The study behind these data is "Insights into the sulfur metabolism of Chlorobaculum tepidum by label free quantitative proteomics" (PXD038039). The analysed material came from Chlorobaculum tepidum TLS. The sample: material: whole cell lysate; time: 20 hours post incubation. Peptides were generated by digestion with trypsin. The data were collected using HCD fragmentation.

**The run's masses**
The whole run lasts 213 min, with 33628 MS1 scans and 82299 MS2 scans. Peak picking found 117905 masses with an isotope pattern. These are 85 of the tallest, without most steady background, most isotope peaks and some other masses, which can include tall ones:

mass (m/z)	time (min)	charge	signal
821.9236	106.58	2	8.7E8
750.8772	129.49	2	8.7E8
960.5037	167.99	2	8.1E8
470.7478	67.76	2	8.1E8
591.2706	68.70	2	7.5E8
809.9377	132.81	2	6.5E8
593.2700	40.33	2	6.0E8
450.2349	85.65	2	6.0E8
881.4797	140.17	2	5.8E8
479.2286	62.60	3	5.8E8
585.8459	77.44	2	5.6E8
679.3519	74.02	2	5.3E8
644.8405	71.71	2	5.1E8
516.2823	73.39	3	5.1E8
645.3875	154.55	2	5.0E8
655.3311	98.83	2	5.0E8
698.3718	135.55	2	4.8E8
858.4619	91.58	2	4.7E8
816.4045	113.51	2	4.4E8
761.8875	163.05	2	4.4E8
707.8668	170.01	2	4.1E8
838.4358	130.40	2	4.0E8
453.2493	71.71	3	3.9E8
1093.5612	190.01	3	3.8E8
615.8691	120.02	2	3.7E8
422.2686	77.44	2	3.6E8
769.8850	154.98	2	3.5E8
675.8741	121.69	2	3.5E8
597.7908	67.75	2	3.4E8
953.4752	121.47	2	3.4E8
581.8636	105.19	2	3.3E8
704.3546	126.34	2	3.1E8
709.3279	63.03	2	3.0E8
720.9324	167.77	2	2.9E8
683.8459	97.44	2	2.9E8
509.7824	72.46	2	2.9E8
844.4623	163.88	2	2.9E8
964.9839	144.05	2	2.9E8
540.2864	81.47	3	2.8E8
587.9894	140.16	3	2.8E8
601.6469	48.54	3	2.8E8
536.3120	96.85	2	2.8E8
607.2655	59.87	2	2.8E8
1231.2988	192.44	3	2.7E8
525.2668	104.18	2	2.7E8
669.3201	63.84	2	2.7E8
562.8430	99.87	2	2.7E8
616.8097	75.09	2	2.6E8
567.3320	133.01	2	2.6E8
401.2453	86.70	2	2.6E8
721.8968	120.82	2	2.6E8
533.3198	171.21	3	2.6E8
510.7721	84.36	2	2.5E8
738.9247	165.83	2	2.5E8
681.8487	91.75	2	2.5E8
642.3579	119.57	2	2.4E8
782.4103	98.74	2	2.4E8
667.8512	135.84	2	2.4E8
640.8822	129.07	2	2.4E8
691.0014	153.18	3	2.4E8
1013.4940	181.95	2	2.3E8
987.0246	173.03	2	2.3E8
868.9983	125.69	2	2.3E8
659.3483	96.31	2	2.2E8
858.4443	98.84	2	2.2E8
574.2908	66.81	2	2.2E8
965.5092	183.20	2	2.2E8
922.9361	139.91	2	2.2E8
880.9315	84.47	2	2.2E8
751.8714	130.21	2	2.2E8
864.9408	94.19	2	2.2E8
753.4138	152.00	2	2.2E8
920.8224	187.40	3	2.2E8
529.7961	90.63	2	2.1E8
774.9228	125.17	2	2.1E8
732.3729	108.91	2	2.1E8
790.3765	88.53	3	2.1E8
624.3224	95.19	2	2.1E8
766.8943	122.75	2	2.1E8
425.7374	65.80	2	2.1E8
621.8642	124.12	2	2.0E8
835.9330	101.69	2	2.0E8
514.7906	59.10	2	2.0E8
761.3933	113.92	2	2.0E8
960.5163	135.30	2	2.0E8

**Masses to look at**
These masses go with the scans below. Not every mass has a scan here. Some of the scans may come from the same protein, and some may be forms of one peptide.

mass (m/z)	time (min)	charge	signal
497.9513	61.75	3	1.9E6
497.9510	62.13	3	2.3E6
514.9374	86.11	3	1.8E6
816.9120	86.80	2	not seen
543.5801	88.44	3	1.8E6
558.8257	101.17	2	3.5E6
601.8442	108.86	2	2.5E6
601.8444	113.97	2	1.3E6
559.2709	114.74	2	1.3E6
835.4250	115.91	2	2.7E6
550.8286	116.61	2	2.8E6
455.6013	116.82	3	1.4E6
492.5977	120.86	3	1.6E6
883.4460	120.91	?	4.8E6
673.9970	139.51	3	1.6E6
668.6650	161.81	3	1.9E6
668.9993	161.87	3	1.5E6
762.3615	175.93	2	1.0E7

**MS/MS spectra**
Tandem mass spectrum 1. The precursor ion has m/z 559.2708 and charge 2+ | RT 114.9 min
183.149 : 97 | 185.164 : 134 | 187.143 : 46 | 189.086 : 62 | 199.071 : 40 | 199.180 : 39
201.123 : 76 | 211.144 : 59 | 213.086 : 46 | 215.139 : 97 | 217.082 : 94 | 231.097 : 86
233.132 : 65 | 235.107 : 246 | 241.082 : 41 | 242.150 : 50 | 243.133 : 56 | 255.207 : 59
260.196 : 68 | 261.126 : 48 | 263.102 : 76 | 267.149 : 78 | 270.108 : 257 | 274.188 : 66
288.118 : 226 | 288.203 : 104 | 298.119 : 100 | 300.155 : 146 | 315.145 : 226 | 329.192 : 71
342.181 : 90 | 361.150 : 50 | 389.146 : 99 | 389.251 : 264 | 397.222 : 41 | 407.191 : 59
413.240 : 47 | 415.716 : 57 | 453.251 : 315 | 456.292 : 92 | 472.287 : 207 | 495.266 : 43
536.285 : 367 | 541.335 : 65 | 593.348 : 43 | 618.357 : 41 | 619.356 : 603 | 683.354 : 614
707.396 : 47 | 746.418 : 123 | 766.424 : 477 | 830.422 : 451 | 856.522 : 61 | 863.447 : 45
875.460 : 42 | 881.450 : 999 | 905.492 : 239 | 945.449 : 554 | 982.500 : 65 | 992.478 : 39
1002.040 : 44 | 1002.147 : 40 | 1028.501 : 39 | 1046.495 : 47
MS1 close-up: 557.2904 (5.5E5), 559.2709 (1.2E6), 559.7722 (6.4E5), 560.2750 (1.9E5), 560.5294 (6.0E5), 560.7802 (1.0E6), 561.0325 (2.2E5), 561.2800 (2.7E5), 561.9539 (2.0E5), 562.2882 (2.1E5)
Ranking: {"ATDFFM(ox)TLR": "confident, 99%"}
Protein: Hydrogenase/sulfur reductase, alpha subunit (hydA, Q8KB95)
Identified fragments:
288.20 → y2
389.25 → y3
536.29 → y4
683.35 → y5
342.18 → y5²⁺
830.42 → y6
415.72 → y6²⁺
945.45 → y7
1046.50 → y8
288.12 → b3
472.29 → y4-CH4SO
619.36 → y5-CH4SO
766.42 → y6-CH4SO
881.45 → y7-CH4SO
982.50 → y8-CH4SO
270.11 → b3-H2O

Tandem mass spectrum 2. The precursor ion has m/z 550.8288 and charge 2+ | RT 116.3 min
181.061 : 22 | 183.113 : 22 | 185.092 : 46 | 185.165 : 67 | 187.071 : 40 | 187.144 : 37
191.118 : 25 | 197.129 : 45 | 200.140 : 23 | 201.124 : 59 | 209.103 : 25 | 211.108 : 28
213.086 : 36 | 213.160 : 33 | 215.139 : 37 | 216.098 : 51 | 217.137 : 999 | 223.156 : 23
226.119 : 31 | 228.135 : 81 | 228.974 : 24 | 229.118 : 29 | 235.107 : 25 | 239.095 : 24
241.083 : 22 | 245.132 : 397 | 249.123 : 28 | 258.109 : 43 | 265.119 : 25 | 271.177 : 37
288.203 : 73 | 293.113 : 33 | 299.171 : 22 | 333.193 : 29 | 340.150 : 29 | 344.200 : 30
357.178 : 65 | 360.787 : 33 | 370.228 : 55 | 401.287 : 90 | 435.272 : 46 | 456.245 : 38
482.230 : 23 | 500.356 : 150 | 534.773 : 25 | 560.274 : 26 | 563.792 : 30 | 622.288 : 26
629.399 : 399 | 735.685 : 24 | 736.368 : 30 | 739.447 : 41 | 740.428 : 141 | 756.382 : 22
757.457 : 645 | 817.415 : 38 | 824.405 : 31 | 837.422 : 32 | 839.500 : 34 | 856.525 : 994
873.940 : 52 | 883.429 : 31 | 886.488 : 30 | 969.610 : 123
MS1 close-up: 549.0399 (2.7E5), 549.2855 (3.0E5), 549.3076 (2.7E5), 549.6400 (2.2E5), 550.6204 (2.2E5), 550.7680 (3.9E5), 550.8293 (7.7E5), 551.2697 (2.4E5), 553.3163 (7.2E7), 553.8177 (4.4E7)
Ranking: {"MIVQEVIIR": "confident, 99%"}
Protein: Phosphocarrier protein HPr (ptsH, Q8KAF1)
Identified fragments:
288.20 → y2
401.29 → y3
500.36 → y4
629.40 → y5
757.46 → y6
856.53 → y7
969.61 → y8
245.13 → b2
344.20 → b3
271.18 → y2-NH3
739.45 → y6-H2O
740.43 → y6-NH3
370.23 → y6-H2O²⁺
839.50 → y7-NH3
217.14 → a2
185.17 → int IV-CO
200.14 → int VQ-CO
201.12 → int EV-CO
211.11 → int EV-H2O
213.16 → int IV
228.14 → int VQ
229.12 → int EV
258.11 → int QE
357.18 → int VQE
456.25 → int VQEV

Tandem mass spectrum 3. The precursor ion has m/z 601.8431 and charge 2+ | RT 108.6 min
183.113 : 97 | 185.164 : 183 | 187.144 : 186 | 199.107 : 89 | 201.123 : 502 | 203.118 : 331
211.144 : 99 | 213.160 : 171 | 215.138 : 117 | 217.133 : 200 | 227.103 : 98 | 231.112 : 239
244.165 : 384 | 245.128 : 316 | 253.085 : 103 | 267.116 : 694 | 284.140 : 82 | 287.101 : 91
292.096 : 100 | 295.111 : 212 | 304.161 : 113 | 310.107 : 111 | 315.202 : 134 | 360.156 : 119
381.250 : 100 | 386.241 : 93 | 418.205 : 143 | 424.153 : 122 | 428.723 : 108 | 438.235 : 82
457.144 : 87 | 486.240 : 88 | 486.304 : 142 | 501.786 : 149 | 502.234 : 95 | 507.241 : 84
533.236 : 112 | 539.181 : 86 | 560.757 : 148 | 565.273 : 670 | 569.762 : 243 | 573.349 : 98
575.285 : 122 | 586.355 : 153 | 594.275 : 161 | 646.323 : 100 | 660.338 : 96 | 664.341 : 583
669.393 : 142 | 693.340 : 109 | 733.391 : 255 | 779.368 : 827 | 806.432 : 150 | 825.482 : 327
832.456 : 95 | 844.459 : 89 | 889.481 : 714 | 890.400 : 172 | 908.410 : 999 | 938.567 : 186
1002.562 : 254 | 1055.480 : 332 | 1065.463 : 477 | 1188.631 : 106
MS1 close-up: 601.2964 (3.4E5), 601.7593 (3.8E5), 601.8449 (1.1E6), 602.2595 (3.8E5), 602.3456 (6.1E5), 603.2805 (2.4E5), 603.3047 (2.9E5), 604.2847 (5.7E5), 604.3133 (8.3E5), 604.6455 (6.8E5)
Ranking: {"SIIGVM(ox)SLAAPK": "confident, 99%"}
Protein: Phosphocarrier protein HPr (ptsH, Q8KAF1)
Identified fragments:
244.17 → y2
315.20 → y3
386.24 → y4
586.36 → y6
733.39 → y7
832.46 → y8
889.48 → y9
1002.56 → y10
501.79 → y10²⁺
201.12 → b2
669.39 → y7-CH4SO
825.48 → y9-CH4SO
938.57 → y10-CH4SO
183.11 → b2-H2O
Probable second peptide in the scan: M(ox)FEDVFNER, charge 2, m/z 601.76; its peaks: b2 295.11, y2 304.16, y3 418.21, b3 424.15, b4 539.18, y4 565.27, y5 664.34, y6 779.37, y7 908.41, y8 1055.48

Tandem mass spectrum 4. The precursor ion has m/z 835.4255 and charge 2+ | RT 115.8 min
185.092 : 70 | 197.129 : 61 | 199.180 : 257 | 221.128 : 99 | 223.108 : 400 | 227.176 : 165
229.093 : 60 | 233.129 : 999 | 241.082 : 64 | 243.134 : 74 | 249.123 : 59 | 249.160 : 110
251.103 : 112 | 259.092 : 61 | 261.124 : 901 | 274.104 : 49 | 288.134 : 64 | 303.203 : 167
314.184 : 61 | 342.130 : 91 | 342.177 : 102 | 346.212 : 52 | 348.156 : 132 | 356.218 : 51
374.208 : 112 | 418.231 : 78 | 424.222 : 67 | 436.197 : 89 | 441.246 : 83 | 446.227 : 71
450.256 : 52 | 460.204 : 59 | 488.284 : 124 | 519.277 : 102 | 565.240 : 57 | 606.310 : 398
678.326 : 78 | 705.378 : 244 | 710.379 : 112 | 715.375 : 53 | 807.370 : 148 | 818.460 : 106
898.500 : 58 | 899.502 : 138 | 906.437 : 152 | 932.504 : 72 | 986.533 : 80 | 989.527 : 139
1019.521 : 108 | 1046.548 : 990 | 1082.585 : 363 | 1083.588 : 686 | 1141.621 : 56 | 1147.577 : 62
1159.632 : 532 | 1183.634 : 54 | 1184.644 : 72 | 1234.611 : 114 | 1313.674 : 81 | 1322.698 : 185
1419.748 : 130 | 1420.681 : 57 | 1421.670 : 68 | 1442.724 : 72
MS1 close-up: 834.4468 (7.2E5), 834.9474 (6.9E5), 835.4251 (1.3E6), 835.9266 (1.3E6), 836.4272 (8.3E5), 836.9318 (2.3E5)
Ranking: {"SYPYIGGNLVSTDGVK": "confident, 99%"}
Protein: Hydrogenase/sulfur reductase, alpha subunit (hydA, Q8KB95)
Identified fragments:
303.20 → y3
418.23 → y4
519.28 → y5
606.31 → y6
705.38 → y7
818.46 → y8
932.50 → y9
989.53 → y10
1046.55 → y11
1159.63 → y12
1322.70 → y13
1419.75 → y14
710.38 → y14²⁺
251.10 → b2
348.16 → b3
1141.62 → y12-H2O
1234.61 → b12-H2O
223.11 → a2
229.09 → int GGN
274.10 → int TDG
342.18 → int IGGN
374.21 → int PYI
Probable second peptide in the scan: LIEETPSPVVDEALR, charge 2, m/z 834.45; its peaks: b2 227.18, b3 356.22, y4 488.28, y8 898.50, y10 1082.59, y11 1183.63

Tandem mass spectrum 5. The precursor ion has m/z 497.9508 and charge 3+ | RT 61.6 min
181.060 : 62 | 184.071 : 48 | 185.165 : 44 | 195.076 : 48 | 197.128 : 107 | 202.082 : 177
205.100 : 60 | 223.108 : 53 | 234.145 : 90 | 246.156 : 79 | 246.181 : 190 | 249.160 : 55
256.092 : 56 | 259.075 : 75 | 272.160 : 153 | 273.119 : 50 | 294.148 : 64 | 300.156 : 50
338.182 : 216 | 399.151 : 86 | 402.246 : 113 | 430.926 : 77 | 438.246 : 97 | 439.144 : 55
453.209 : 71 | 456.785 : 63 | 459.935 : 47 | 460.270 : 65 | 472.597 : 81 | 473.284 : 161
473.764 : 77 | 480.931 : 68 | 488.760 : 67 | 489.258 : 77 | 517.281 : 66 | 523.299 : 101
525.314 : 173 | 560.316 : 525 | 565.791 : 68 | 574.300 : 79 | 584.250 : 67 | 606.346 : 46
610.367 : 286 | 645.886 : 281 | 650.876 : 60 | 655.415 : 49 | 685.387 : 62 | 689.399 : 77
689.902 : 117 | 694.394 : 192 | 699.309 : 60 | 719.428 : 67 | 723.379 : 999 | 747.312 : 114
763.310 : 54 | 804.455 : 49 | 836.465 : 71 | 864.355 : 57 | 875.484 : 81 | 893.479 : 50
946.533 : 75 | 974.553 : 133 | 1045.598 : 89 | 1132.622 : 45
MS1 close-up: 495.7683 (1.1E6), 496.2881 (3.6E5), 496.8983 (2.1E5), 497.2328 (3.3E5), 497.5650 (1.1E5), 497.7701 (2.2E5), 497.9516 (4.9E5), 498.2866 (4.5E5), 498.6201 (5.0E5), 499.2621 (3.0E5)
Ranking: {"NSAGLHTRPAAAVVK": "confident, 99%"}
Protein: Phosphocarrier protein HPr (ptsH, Q8KAF1)
Identified fragments:
246.18 → y2
655.42 → y7
456.79 → y9²⁺
525.31 → y10²⁺
610.37 → y12²⁺
645.89 → y13²⁺
430.93 → y13³⁺
689.40 → y14²⁺
459.94 → y14³⁺
202.08 → b2
273.12 → b3
574.30 → b12²⁺
184.07 → b2-H2O
256.09 → b3-NH3
565.79 → b12-NH3²⁺
460.27 → y14³⁺ 13C
689.90 → y14²⁺ 13C
Probable second peptide in the scan: TGIYSAGAVR, charge 2, m/z 497.77; its peaks: b3 272.16, y4 402.25, y5 473.28, y6 560.32, y7 723.38, y8 836.47, y9 893.48

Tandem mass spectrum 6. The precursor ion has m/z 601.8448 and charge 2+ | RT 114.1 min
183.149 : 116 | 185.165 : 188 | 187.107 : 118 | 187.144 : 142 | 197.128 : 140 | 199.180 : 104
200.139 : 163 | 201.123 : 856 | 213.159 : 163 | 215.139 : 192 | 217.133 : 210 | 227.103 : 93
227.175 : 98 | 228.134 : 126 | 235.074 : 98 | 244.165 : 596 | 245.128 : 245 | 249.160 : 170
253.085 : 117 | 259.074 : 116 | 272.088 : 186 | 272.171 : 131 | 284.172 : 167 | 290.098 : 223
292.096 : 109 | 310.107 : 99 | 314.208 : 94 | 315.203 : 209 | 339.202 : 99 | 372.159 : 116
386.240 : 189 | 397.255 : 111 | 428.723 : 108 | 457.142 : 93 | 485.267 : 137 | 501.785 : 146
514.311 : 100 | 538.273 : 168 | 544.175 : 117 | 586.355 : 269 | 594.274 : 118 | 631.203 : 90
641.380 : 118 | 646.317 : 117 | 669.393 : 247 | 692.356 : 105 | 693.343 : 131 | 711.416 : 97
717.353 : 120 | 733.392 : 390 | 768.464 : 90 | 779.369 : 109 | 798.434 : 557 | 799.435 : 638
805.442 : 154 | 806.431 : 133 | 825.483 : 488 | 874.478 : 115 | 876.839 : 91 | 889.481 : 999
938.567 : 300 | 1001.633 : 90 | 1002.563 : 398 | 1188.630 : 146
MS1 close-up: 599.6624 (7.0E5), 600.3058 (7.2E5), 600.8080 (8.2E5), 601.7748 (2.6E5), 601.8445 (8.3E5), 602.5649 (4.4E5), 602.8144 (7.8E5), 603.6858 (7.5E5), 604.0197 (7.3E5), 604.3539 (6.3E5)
Same precursor as scan 3, but 6 min later. Recurring here: that scan's y2, y3, y4, y6, y7, y9, y10 and y10²⁺.
Ranking: {"SIIGVM(ox)SLAAPK": "confident, 99%"}
Protein: Phosphocarrier protein HPr (ptsH, Q8KAF1)
Identified fragments:
244.17 → y2
315.20 → y3
386.24 → y4
586.36 → y6
733.39 → y7
889.48 → y9
1002.56 → y10
501.79 → y10²⁺
201.12 → b2
314.21 → b3
669.39 → y7-CH4SO
768.46 → y8-CH4SO
825.48 → y9-CH4SO
938.57 → y10-CH4SO
799.44 → b8-H2O

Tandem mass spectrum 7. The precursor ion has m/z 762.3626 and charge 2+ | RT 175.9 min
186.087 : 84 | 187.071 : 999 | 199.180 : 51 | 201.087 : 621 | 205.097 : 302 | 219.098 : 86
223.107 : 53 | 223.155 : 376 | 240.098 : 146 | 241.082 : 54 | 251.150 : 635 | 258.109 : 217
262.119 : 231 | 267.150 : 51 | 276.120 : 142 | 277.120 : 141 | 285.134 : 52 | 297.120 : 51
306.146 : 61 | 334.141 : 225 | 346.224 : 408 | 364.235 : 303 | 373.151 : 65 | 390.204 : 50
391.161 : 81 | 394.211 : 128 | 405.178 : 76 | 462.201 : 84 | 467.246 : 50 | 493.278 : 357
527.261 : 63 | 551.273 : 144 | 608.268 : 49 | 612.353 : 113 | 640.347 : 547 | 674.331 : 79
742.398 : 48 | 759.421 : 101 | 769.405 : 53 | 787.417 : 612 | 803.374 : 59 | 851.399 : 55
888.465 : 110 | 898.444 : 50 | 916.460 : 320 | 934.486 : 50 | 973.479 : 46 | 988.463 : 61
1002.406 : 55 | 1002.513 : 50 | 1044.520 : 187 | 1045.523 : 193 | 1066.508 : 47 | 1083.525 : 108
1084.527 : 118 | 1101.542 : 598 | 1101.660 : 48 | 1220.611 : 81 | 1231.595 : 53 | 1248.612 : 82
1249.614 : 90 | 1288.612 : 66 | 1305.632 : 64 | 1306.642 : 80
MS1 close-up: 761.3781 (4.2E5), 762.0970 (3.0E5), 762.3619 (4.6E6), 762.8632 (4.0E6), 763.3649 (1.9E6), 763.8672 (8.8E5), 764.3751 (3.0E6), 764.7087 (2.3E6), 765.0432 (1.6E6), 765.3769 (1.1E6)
Ranking: {"HLIEFFEQGFGEA": "confident, 99%"}
Protein: Phosphocarrier protein HPr (ptsH, Q8KAF1)
Identified fragments:
219.10 → y2
276.12 → y3
608.27 → y6
251.15 → b2
364.24 → b3
493.28 → b4
640.35 → b5
787.42 → b6
394.21 → b6²⁺
916.46 → b7
1044.52 → b8
1101.54 → b9
551.27 → b9²⁺
1248.61 → b10
1305.63 → b11
201.09 → y2-H2O
258.11 → y3-H2O
405.18 → y4-H2O
462.20 → y5-H2O
346.22 → b3-H2O
769.41 → b6-H2O
898.44 → b7-H2O
1083.53 → b9-H2O
1288.61 → b11-NH3
223.16 → a2
612.35 → a5
759.42 → a6
888.47 → a7
1220.61 → a10
186.09 → int QG
187.07 → int GE
205.10 → int GF
262.12 → int GFG
277.12 → int EF
334.14 → int FGE
390.20 → int IEF
391.16 → int GFGE
1045.52 → b8 13C
1084.53 → b9-H2O 13C
1249.61 → b10 13C
1306.64 → b11 13C

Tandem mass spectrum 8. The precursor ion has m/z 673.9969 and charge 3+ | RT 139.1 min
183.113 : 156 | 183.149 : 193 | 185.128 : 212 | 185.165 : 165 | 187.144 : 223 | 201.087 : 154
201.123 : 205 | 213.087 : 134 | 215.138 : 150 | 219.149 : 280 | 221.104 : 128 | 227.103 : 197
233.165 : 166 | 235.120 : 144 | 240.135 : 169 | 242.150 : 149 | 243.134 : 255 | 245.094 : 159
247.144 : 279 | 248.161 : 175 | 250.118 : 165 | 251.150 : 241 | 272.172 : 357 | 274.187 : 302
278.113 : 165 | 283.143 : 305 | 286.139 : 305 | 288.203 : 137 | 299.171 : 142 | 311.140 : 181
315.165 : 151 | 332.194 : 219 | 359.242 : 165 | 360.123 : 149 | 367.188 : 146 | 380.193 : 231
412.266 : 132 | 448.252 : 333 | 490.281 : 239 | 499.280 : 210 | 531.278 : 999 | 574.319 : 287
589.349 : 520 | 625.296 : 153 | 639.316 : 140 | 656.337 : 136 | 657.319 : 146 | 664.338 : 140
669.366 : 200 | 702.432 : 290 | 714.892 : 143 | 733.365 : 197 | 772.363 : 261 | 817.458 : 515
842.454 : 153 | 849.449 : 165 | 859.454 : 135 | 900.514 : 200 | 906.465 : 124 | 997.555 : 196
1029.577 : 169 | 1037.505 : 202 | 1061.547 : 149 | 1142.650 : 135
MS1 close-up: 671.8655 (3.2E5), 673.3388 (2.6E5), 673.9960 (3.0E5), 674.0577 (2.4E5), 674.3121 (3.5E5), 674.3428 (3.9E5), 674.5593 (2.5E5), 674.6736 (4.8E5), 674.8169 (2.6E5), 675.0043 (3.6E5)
Ranking: {"FKSDFFIEM(ox)DGLEINAK": "fairly confident, 90%"}
Protein: Phosphocarrier protein HPr (ptsH, Q8KAF1)
Identified fragments:
332.19 → y3
574.32 → y5
859.45 → y8
625.30 → b5
772.36 → b6
201.12 → y2-NH3
315.17 → y3-NH3

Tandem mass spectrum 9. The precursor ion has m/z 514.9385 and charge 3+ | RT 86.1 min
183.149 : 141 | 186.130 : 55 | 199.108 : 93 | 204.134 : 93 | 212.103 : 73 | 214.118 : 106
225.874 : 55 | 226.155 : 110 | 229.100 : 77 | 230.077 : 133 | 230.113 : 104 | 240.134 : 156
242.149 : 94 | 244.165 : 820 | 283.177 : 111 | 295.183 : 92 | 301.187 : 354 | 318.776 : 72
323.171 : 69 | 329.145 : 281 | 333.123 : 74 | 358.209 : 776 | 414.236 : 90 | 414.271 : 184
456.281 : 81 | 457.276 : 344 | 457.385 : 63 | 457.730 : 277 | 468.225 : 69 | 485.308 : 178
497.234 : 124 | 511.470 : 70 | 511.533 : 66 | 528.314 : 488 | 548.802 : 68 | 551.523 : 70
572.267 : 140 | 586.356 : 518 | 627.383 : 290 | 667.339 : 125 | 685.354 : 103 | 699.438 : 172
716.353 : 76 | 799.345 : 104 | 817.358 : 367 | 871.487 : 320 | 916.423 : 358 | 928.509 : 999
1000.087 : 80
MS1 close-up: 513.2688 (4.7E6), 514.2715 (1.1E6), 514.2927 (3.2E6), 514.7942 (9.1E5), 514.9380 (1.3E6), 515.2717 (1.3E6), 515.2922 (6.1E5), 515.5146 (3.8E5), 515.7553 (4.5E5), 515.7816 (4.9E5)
Ranking: {"QIRTKVM(ox)DVHDGK": "fairly confident, 90%"}
Protein: Keratin, type I cytoskeletal 14 (KRT14, P02533, Homo sapiens) (or a close relative), a common contaminant
Identified fragments:
204.13 → y2
817.36 → y7
916.42 → y8
242.15 → b2
627.38 → b5
799.35 → y7-H2O
Probable second peptide in the scan: VGGDITAGLPK, charge 2, m/z 514.29; its peaks: b3 214.12, y2 244.17, b4 329.15, y4 414.27, y5 485.31, y6 586.36, y7 699.44, y9 871.49, y10 928.51

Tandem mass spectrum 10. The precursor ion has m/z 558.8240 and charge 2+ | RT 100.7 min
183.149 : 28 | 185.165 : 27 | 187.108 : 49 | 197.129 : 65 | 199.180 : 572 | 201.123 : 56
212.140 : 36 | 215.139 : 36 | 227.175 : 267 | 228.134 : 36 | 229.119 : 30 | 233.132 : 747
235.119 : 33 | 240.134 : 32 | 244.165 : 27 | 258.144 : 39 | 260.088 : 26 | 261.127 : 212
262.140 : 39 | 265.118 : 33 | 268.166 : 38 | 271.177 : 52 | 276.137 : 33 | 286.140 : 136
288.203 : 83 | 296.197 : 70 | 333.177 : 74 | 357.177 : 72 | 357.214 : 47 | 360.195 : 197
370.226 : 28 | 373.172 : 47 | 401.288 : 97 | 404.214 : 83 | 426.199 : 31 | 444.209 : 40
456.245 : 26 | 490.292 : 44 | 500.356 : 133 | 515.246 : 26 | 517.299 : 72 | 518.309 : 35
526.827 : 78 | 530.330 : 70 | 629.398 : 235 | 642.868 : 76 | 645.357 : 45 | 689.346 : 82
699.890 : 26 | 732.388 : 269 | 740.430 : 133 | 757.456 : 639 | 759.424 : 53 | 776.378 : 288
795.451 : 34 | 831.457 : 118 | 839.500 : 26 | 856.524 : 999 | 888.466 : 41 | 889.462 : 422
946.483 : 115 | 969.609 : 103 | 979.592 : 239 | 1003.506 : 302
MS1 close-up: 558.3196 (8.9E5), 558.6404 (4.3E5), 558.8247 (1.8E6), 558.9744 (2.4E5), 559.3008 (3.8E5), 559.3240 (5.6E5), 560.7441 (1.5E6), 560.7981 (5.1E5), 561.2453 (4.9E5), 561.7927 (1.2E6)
Against scan 2, this peptide measures about 15.99 Da heavier. Recurring here: that scan's y2, y3, y4, y5, y6, y7 and y8. Shifted by that mass: that scan's b2 to 261.13, b3 to 360.20.
Ranking: {"M(ox)IVQEVIIR": "confident, 99%"}
Protein: Phosphocarrier protein HPr (ptsH, Q8KAF1)
Identified fragments:
288.20 → y2
401.29 → y3
500.36 → y4
629.40 → y5
757.46 → y6
856.52 → y7
969.61 → y8
261.13 → b2
360.20 → b3
271.18 → y2-NH3
740.43 → y6-NH3
370.23 → y6-H2O²⁺
839.50 → y7-NH3
197.13 → b2-CH4SO
296.20 → b3-CH4SO
233.13 → a2
526.83 → parent-CH4SO²⁺
201.12 → int EV-CO
228.13 → int VQ
229.12 → int EV
357.18 → int VQE
456.25 → int VQEV
Probable second peptide in the scan: LILSGDLAADK, charge 2, m/z 558.32; its peaks: b2 227.18, y2 262.14, y3 333.18, y4 404.21, y5 517.30, y7 689.35, y8 776.38, y9 889.46

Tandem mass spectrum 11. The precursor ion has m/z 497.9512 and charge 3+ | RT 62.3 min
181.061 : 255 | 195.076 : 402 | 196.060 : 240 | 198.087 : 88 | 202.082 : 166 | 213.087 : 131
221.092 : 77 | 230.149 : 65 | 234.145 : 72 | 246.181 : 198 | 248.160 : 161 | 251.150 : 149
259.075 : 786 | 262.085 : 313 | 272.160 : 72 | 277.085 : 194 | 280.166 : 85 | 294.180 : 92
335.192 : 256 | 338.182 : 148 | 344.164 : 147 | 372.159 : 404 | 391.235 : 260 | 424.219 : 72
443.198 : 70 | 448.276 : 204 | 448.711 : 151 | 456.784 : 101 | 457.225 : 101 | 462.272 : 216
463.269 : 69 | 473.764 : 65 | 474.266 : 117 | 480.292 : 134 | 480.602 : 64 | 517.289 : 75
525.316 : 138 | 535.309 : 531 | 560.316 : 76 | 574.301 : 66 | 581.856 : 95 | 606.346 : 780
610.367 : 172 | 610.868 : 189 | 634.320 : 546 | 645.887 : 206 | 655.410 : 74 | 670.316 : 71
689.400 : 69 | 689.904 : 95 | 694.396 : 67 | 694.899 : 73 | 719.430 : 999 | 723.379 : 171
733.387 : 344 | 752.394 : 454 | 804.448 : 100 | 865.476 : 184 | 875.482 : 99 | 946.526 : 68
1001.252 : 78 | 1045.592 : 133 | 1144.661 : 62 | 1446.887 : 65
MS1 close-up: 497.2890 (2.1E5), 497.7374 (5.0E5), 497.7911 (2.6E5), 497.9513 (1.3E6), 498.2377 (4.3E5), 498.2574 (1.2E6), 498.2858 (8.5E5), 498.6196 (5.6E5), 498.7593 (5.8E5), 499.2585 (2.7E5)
The same precursor as scan 5. Shared peaks include that scan's b12²⁺, y2, y7, y9²⁺, y10²⁺, y12²⁺, y13²⁺ and y14²⁺.
Ranking: {"NSAGLHTRPAAAVVK": "fairly confident, 90%"}
Protein: Phosphocarrier protein HPr (ptsH, Q8KAF1)
Identified fragments:
246.18 → y2
655.41 → y7
456.78 → y9²⁺
525.32 → y10²⁺
581.86 → y11²⁺
610.37 → y12²⁺
645.89 → y13²⁺
689.40 → y14²⁺
202.08 → b2
574.30 → b12²⁺
448.28 → y9-NH3²⁺
610.87 → y12²⁺ 13C
689.90 → y14²⁺ 13C
Probable second peptide in the scan: EM(ox)LASLSTK, charge 2, m/z 498.26; its peaks: y2 248.16, b2 277.09, y3 335.19, y5 535.31, y6 606.35, y7 719.43

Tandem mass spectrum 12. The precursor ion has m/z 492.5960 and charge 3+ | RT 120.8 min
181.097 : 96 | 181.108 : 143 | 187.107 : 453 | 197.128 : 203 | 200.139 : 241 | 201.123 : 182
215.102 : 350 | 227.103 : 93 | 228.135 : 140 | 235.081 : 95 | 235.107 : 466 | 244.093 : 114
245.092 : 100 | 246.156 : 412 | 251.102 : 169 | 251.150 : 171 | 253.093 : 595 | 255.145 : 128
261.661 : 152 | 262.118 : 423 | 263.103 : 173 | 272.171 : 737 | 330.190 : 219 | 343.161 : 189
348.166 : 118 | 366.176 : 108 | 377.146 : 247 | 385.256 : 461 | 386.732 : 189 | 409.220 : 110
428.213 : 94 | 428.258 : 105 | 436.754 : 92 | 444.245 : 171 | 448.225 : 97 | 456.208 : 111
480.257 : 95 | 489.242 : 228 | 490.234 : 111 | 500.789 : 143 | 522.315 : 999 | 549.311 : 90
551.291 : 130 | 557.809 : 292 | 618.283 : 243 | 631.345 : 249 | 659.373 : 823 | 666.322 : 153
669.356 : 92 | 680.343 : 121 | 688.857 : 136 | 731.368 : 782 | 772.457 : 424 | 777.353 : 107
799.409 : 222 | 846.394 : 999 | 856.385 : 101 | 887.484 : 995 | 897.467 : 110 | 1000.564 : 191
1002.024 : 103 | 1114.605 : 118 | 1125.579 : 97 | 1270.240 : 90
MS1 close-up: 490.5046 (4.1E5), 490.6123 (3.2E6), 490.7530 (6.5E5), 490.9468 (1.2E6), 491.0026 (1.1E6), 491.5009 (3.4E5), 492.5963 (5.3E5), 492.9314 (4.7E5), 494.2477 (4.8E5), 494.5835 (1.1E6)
Ranking: {"VDFNIDIHHLPR": "confident, 99%"}
Protein: Hydrogenase/sulfur reductase, alpha subunit (hydA, Q8KB95)
Identified fragments:
272.17 → y2
385.26 → y3
522.32 → y4
261.66 → y4²⁺
659.37 → y5
330.19 → y5²⁺
772.46 → y6
386.73 → y6²⁺
887.48 → y7
444.25 → y7²⁺
1000.56 → y8
500.79 → y8²⁺
1114.61 → y9
557.81 → y9²⁺
631.35 → y10²⁺
688.86 → y11²⁺
215.10 → b2
255.15 → y2-NH3
680.34 → y11-NH3²⁺
187.11 → a2
200.14 → int NI-CO
228.14 → int NI
235.11 → int DF-CO
251.15 → int IH
262.12 → int FN
263.10 → int DF
343.16 → int NID
366.18 → int DIH
377.15 → int DFN

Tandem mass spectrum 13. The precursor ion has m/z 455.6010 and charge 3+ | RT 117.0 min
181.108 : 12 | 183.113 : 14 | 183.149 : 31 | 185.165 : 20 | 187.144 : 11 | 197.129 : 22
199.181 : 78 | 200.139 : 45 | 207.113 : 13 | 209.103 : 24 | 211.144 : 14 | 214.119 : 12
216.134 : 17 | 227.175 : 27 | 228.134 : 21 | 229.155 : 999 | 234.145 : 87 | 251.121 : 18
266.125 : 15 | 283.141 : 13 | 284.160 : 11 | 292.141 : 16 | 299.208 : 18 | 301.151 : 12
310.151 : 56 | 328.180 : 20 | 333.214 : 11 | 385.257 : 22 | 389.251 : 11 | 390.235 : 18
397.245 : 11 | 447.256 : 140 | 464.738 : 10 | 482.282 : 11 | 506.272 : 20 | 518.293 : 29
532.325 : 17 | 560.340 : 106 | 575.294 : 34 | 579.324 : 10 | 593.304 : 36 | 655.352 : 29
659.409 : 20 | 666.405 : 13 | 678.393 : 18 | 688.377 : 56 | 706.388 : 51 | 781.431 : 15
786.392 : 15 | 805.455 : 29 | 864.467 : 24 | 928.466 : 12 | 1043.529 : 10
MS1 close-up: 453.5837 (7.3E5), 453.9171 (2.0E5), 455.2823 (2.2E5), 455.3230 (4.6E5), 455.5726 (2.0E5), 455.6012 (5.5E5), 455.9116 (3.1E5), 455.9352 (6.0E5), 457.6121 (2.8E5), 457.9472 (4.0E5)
Ranking: {"ATHPVSLVLGGVSK": "confident, 99%"}
Protein: Hydrogenase/sulfur reductase, alpha subunit (hydA, Q8KB95)
Identified fragments:
234.15 → y2
333.21 → y3
390.24 → y4
447.26 → y5
560.34 → y6
659.41 → y7
310.15 → b3
506.27 → b5
593.30 → b6
706.39 → b7
805.46 → b8
216.13 → y2-H2O
292.14 → b3-H2O
575.29 → b6-H2O
688.38 → b7-H2O
678.39 → a7
214.12 → int GGV
228.13 → int LGG
284.16 → int PVS
301.15 → int GGVS
397.25 → int PVSL
Probable second peptide in the scan: HAIGTVMHELTR, charge 3, m/z 455.57; its peaks: b2 209.10, y3 389.25, y4 518.29, b6 579.32, y5 655.35, y6 786.39, y9 1043.53

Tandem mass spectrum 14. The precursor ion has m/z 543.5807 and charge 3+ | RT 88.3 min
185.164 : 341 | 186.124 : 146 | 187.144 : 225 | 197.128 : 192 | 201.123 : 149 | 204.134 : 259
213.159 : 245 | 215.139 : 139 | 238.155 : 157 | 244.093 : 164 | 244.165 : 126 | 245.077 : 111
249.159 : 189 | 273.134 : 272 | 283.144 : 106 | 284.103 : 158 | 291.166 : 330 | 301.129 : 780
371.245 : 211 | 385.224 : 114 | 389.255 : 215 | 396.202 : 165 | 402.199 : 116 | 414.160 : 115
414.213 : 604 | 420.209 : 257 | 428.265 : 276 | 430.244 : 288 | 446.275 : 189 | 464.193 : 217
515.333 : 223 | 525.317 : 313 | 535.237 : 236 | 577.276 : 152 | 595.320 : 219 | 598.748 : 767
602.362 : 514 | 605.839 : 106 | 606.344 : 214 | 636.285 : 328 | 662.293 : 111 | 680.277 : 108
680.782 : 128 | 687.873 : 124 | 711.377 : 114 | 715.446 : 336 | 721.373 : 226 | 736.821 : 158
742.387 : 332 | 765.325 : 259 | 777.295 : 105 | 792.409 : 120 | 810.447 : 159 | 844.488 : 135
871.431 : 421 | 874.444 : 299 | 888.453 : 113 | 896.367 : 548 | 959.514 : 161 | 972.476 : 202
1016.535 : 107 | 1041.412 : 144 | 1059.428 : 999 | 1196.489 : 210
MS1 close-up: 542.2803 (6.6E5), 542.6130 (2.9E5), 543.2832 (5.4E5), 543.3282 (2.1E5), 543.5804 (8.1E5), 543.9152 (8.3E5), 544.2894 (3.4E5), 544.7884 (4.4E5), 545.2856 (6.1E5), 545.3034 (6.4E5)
Ranking: {"GVLYHYMETDESGK": "confident, 99%"}
Protein: Hydrogenase/sulfur reductase, alpha subunit (hydA, Q8KB95)
Identified fragments:
204.13 → y2
291.17 → y3
420.21 → y4
535.24 → y5
636.29 → y6
765.33 → y7
896.37 → y8
1059.43 → y9
1196.49 → y10
598.75 → y10²⁺
680.28 → y11²⁺
736.82 → y12²⁺
186.12 → y2-H2O
402.20 → y4-H2O
1041.41 → y9-H2O
414.21 → int LYH
464.19 → int YHY
577.28 → int LYHY
680.78 → y11²⁺ 13C

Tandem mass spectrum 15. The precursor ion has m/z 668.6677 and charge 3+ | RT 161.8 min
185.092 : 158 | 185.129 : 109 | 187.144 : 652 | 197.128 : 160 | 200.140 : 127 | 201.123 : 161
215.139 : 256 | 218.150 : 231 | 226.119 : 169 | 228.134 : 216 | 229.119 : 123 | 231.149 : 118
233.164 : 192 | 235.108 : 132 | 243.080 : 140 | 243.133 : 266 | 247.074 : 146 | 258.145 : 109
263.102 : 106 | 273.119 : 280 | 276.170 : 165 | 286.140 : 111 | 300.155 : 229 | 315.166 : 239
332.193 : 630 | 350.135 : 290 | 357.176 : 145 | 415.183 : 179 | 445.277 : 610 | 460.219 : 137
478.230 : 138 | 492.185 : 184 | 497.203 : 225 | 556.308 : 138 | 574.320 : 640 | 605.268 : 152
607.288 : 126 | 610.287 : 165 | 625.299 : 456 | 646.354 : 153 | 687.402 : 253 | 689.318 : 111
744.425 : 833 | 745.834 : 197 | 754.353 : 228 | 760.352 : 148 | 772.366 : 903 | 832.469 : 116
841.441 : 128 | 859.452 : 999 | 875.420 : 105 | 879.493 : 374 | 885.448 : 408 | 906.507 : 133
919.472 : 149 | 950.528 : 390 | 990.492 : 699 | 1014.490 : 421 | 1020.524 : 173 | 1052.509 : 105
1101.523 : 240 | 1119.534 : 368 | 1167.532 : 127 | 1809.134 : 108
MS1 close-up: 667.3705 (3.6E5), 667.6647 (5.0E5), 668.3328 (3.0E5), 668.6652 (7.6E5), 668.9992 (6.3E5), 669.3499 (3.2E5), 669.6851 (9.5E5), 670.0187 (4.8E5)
Relative to scan 8, the neutral mass is about 15.99 Da lighter. The peaks in common include scan 8's b5, b6, y3, y5 and y8.
Ranking: {"FKSDFFIEMDGLEINAK": "fairly confident, 90%"}
Protein: Phosphocarrier protein HPr (ptsH, Q8KAF1)
Identified fragments:
218.15 → y2
332.19 → y3
445.28 → y4
574.32 → y5
687.40 → y6
744.43 → y7
859.45 → y8
990.49 → y9
1119.53 → y10
276.17 → b2
478.23 → b4
625.30 → b5
772.37 → b6
885.45 → b7
1014.49 → b8
200.14 → y2-H2O
201.12 → y2-NH3
315.17 → y3-NH3
556.31 → y5-H2O
841.44 → y8-H2O
1101.52 → y10-H2O
460.22 → b4-H2O
607.29 → b5-H2O
754.35 → b6-H2O
215.14 → int IE-CO
228.13 → int IN
235.11 → int DF-CO
243.13 → int IE
247.07 → int MD
263.10 → int DF
286.14 → int DGL
300.16 → int GLE
350.14 → int SDF
357.18 → int EIN
415.18 → int DGLE
497.20 → int SDFF

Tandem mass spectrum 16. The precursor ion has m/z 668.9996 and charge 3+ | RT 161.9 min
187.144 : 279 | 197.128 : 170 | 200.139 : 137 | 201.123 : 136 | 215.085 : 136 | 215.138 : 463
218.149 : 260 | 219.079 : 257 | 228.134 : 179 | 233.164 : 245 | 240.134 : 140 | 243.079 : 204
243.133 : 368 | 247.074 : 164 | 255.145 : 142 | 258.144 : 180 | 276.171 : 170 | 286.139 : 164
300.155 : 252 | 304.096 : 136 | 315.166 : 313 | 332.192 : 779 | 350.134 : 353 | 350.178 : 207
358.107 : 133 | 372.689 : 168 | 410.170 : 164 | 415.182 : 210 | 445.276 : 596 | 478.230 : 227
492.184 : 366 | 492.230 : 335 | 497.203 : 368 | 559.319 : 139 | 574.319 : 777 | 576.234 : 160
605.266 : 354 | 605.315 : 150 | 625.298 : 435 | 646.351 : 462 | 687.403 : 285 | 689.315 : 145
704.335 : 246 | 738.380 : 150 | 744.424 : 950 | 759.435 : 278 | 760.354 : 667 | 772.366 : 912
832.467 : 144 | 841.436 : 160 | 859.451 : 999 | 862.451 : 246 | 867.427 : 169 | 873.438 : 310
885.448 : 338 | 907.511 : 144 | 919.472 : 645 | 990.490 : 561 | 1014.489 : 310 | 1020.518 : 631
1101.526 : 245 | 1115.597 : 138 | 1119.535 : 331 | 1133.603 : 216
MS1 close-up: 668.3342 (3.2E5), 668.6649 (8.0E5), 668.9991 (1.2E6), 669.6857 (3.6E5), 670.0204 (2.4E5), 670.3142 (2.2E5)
Ranking: {"FKSDFFIEMDGLEINAK selected as M+1": "confident, 99%"}
Protein: Phosphocarrier protein HPr (ptsH, Q8KAF1)
Identified fragments:
218.15 → y2
332.19 → y3
445.28 → y4
574.32 → y5
687.40 → y6
744.42 → y7
859.45 → y8
990.49 → y9
1119.54 → y10
276.17 → b2
478.23 → b4
625.30 → b5
772.37 → b6
885.45 → b7
1014.49 → b8
200.14 → y2-H2O
201.12 → y2-NH3
315.17 → y3-NH3
841.44 → y8-H2O
1101.53 → y10-H2O
215.14 → int IE-CO
219.08 → int MD-CO
228.13 → int IN
243.13 → int IE
247.07 → int MD
286.14 → int DGL
300.16 → int GLE
304.10 → int MDG
350.13 → int SDF
410.17 → int DFF
415.18 → int DGLE
497.20 → int SDFF

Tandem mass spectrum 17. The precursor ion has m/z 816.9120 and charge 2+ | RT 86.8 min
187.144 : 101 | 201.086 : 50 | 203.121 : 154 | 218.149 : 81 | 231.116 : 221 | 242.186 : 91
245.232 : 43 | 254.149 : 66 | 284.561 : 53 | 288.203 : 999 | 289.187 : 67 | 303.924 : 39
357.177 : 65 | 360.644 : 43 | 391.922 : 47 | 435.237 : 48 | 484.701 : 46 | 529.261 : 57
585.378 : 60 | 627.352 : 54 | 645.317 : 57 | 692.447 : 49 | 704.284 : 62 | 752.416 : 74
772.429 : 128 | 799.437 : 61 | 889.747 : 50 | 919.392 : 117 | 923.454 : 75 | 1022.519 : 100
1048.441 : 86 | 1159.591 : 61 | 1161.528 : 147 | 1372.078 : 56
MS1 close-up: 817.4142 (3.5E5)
Ranking: {"MVLKLEGEDEAEAAK": "confident, 99%"}
Protein: Phosphocarrier protein HPr (ptsH, Q8KAF1)
Identified fragments:
218.15 → y2
289.19 → y3
919.39 → y9
1048.44 → y10
1161.53 → y11
645.32 → y12²⁺
231.12 → b2
585.38 → b5
203.12 → a2

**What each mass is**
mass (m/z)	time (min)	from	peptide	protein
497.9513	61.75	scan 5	NSAGLHTRPAAAVVK	ptsH
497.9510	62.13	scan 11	NSAGLHTRPAAAVVK	ptsH
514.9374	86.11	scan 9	QIRTKVM(ox)DVHDGK	KRT14 of Homo sapiens (or a close relative), a contaminant
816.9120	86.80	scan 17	MVLKLEGEDEAEAAK	ptsH
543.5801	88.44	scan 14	GVLYHYMETDESGK	hydA
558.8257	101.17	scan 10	M(ox)IVQEVIIR	ptsH
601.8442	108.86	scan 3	SIIGVM(ox)SLAAPK	ptsH
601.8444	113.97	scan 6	SIIGVM(ox)SLAAPK	ptsH
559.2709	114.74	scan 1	ATDFFM(ox)TLR	hydA
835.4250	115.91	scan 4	SYPYIGGNLVSTDGVK	hydA
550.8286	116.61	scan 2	MIVQEVIIR	ptsH
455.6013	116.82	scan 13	ATHPVSLVLGGVSK	hydA
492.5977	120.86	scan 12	VDFNIDIHHLPR	hydA
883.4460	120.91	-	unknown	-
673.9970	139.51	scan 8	FKSDFFIEM(ox)DGLEINAK	ptsH
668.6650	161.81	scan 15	FKSDFFIEMDGLEINAK	ptsH
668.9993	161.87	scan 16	FKSDFFIEMDGLEINAK selected as M+1	ptsH
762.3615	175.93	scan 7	HLIEFFEQGFGEA	ptsH

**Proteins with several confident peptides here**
- Scans 1, 4, 12, 13 and 14: 5 peptides of Hydrogenase/sulfur reductase, alpha subunit (hydA, Q8KB95). These scans cover residues 3-14, 157-170, 194-202, 220-235 and 353-366 of its 424 residues.
- Scans 2, 3, 5, 6, 7, 8, 10, 11, 15, 16 and 17: 6 peptides of Phosphocarrier protein HPr (ptsH, Q8KAF1). These scans cover residues 1-24, 29-57 and 61-88 of its 88 residues.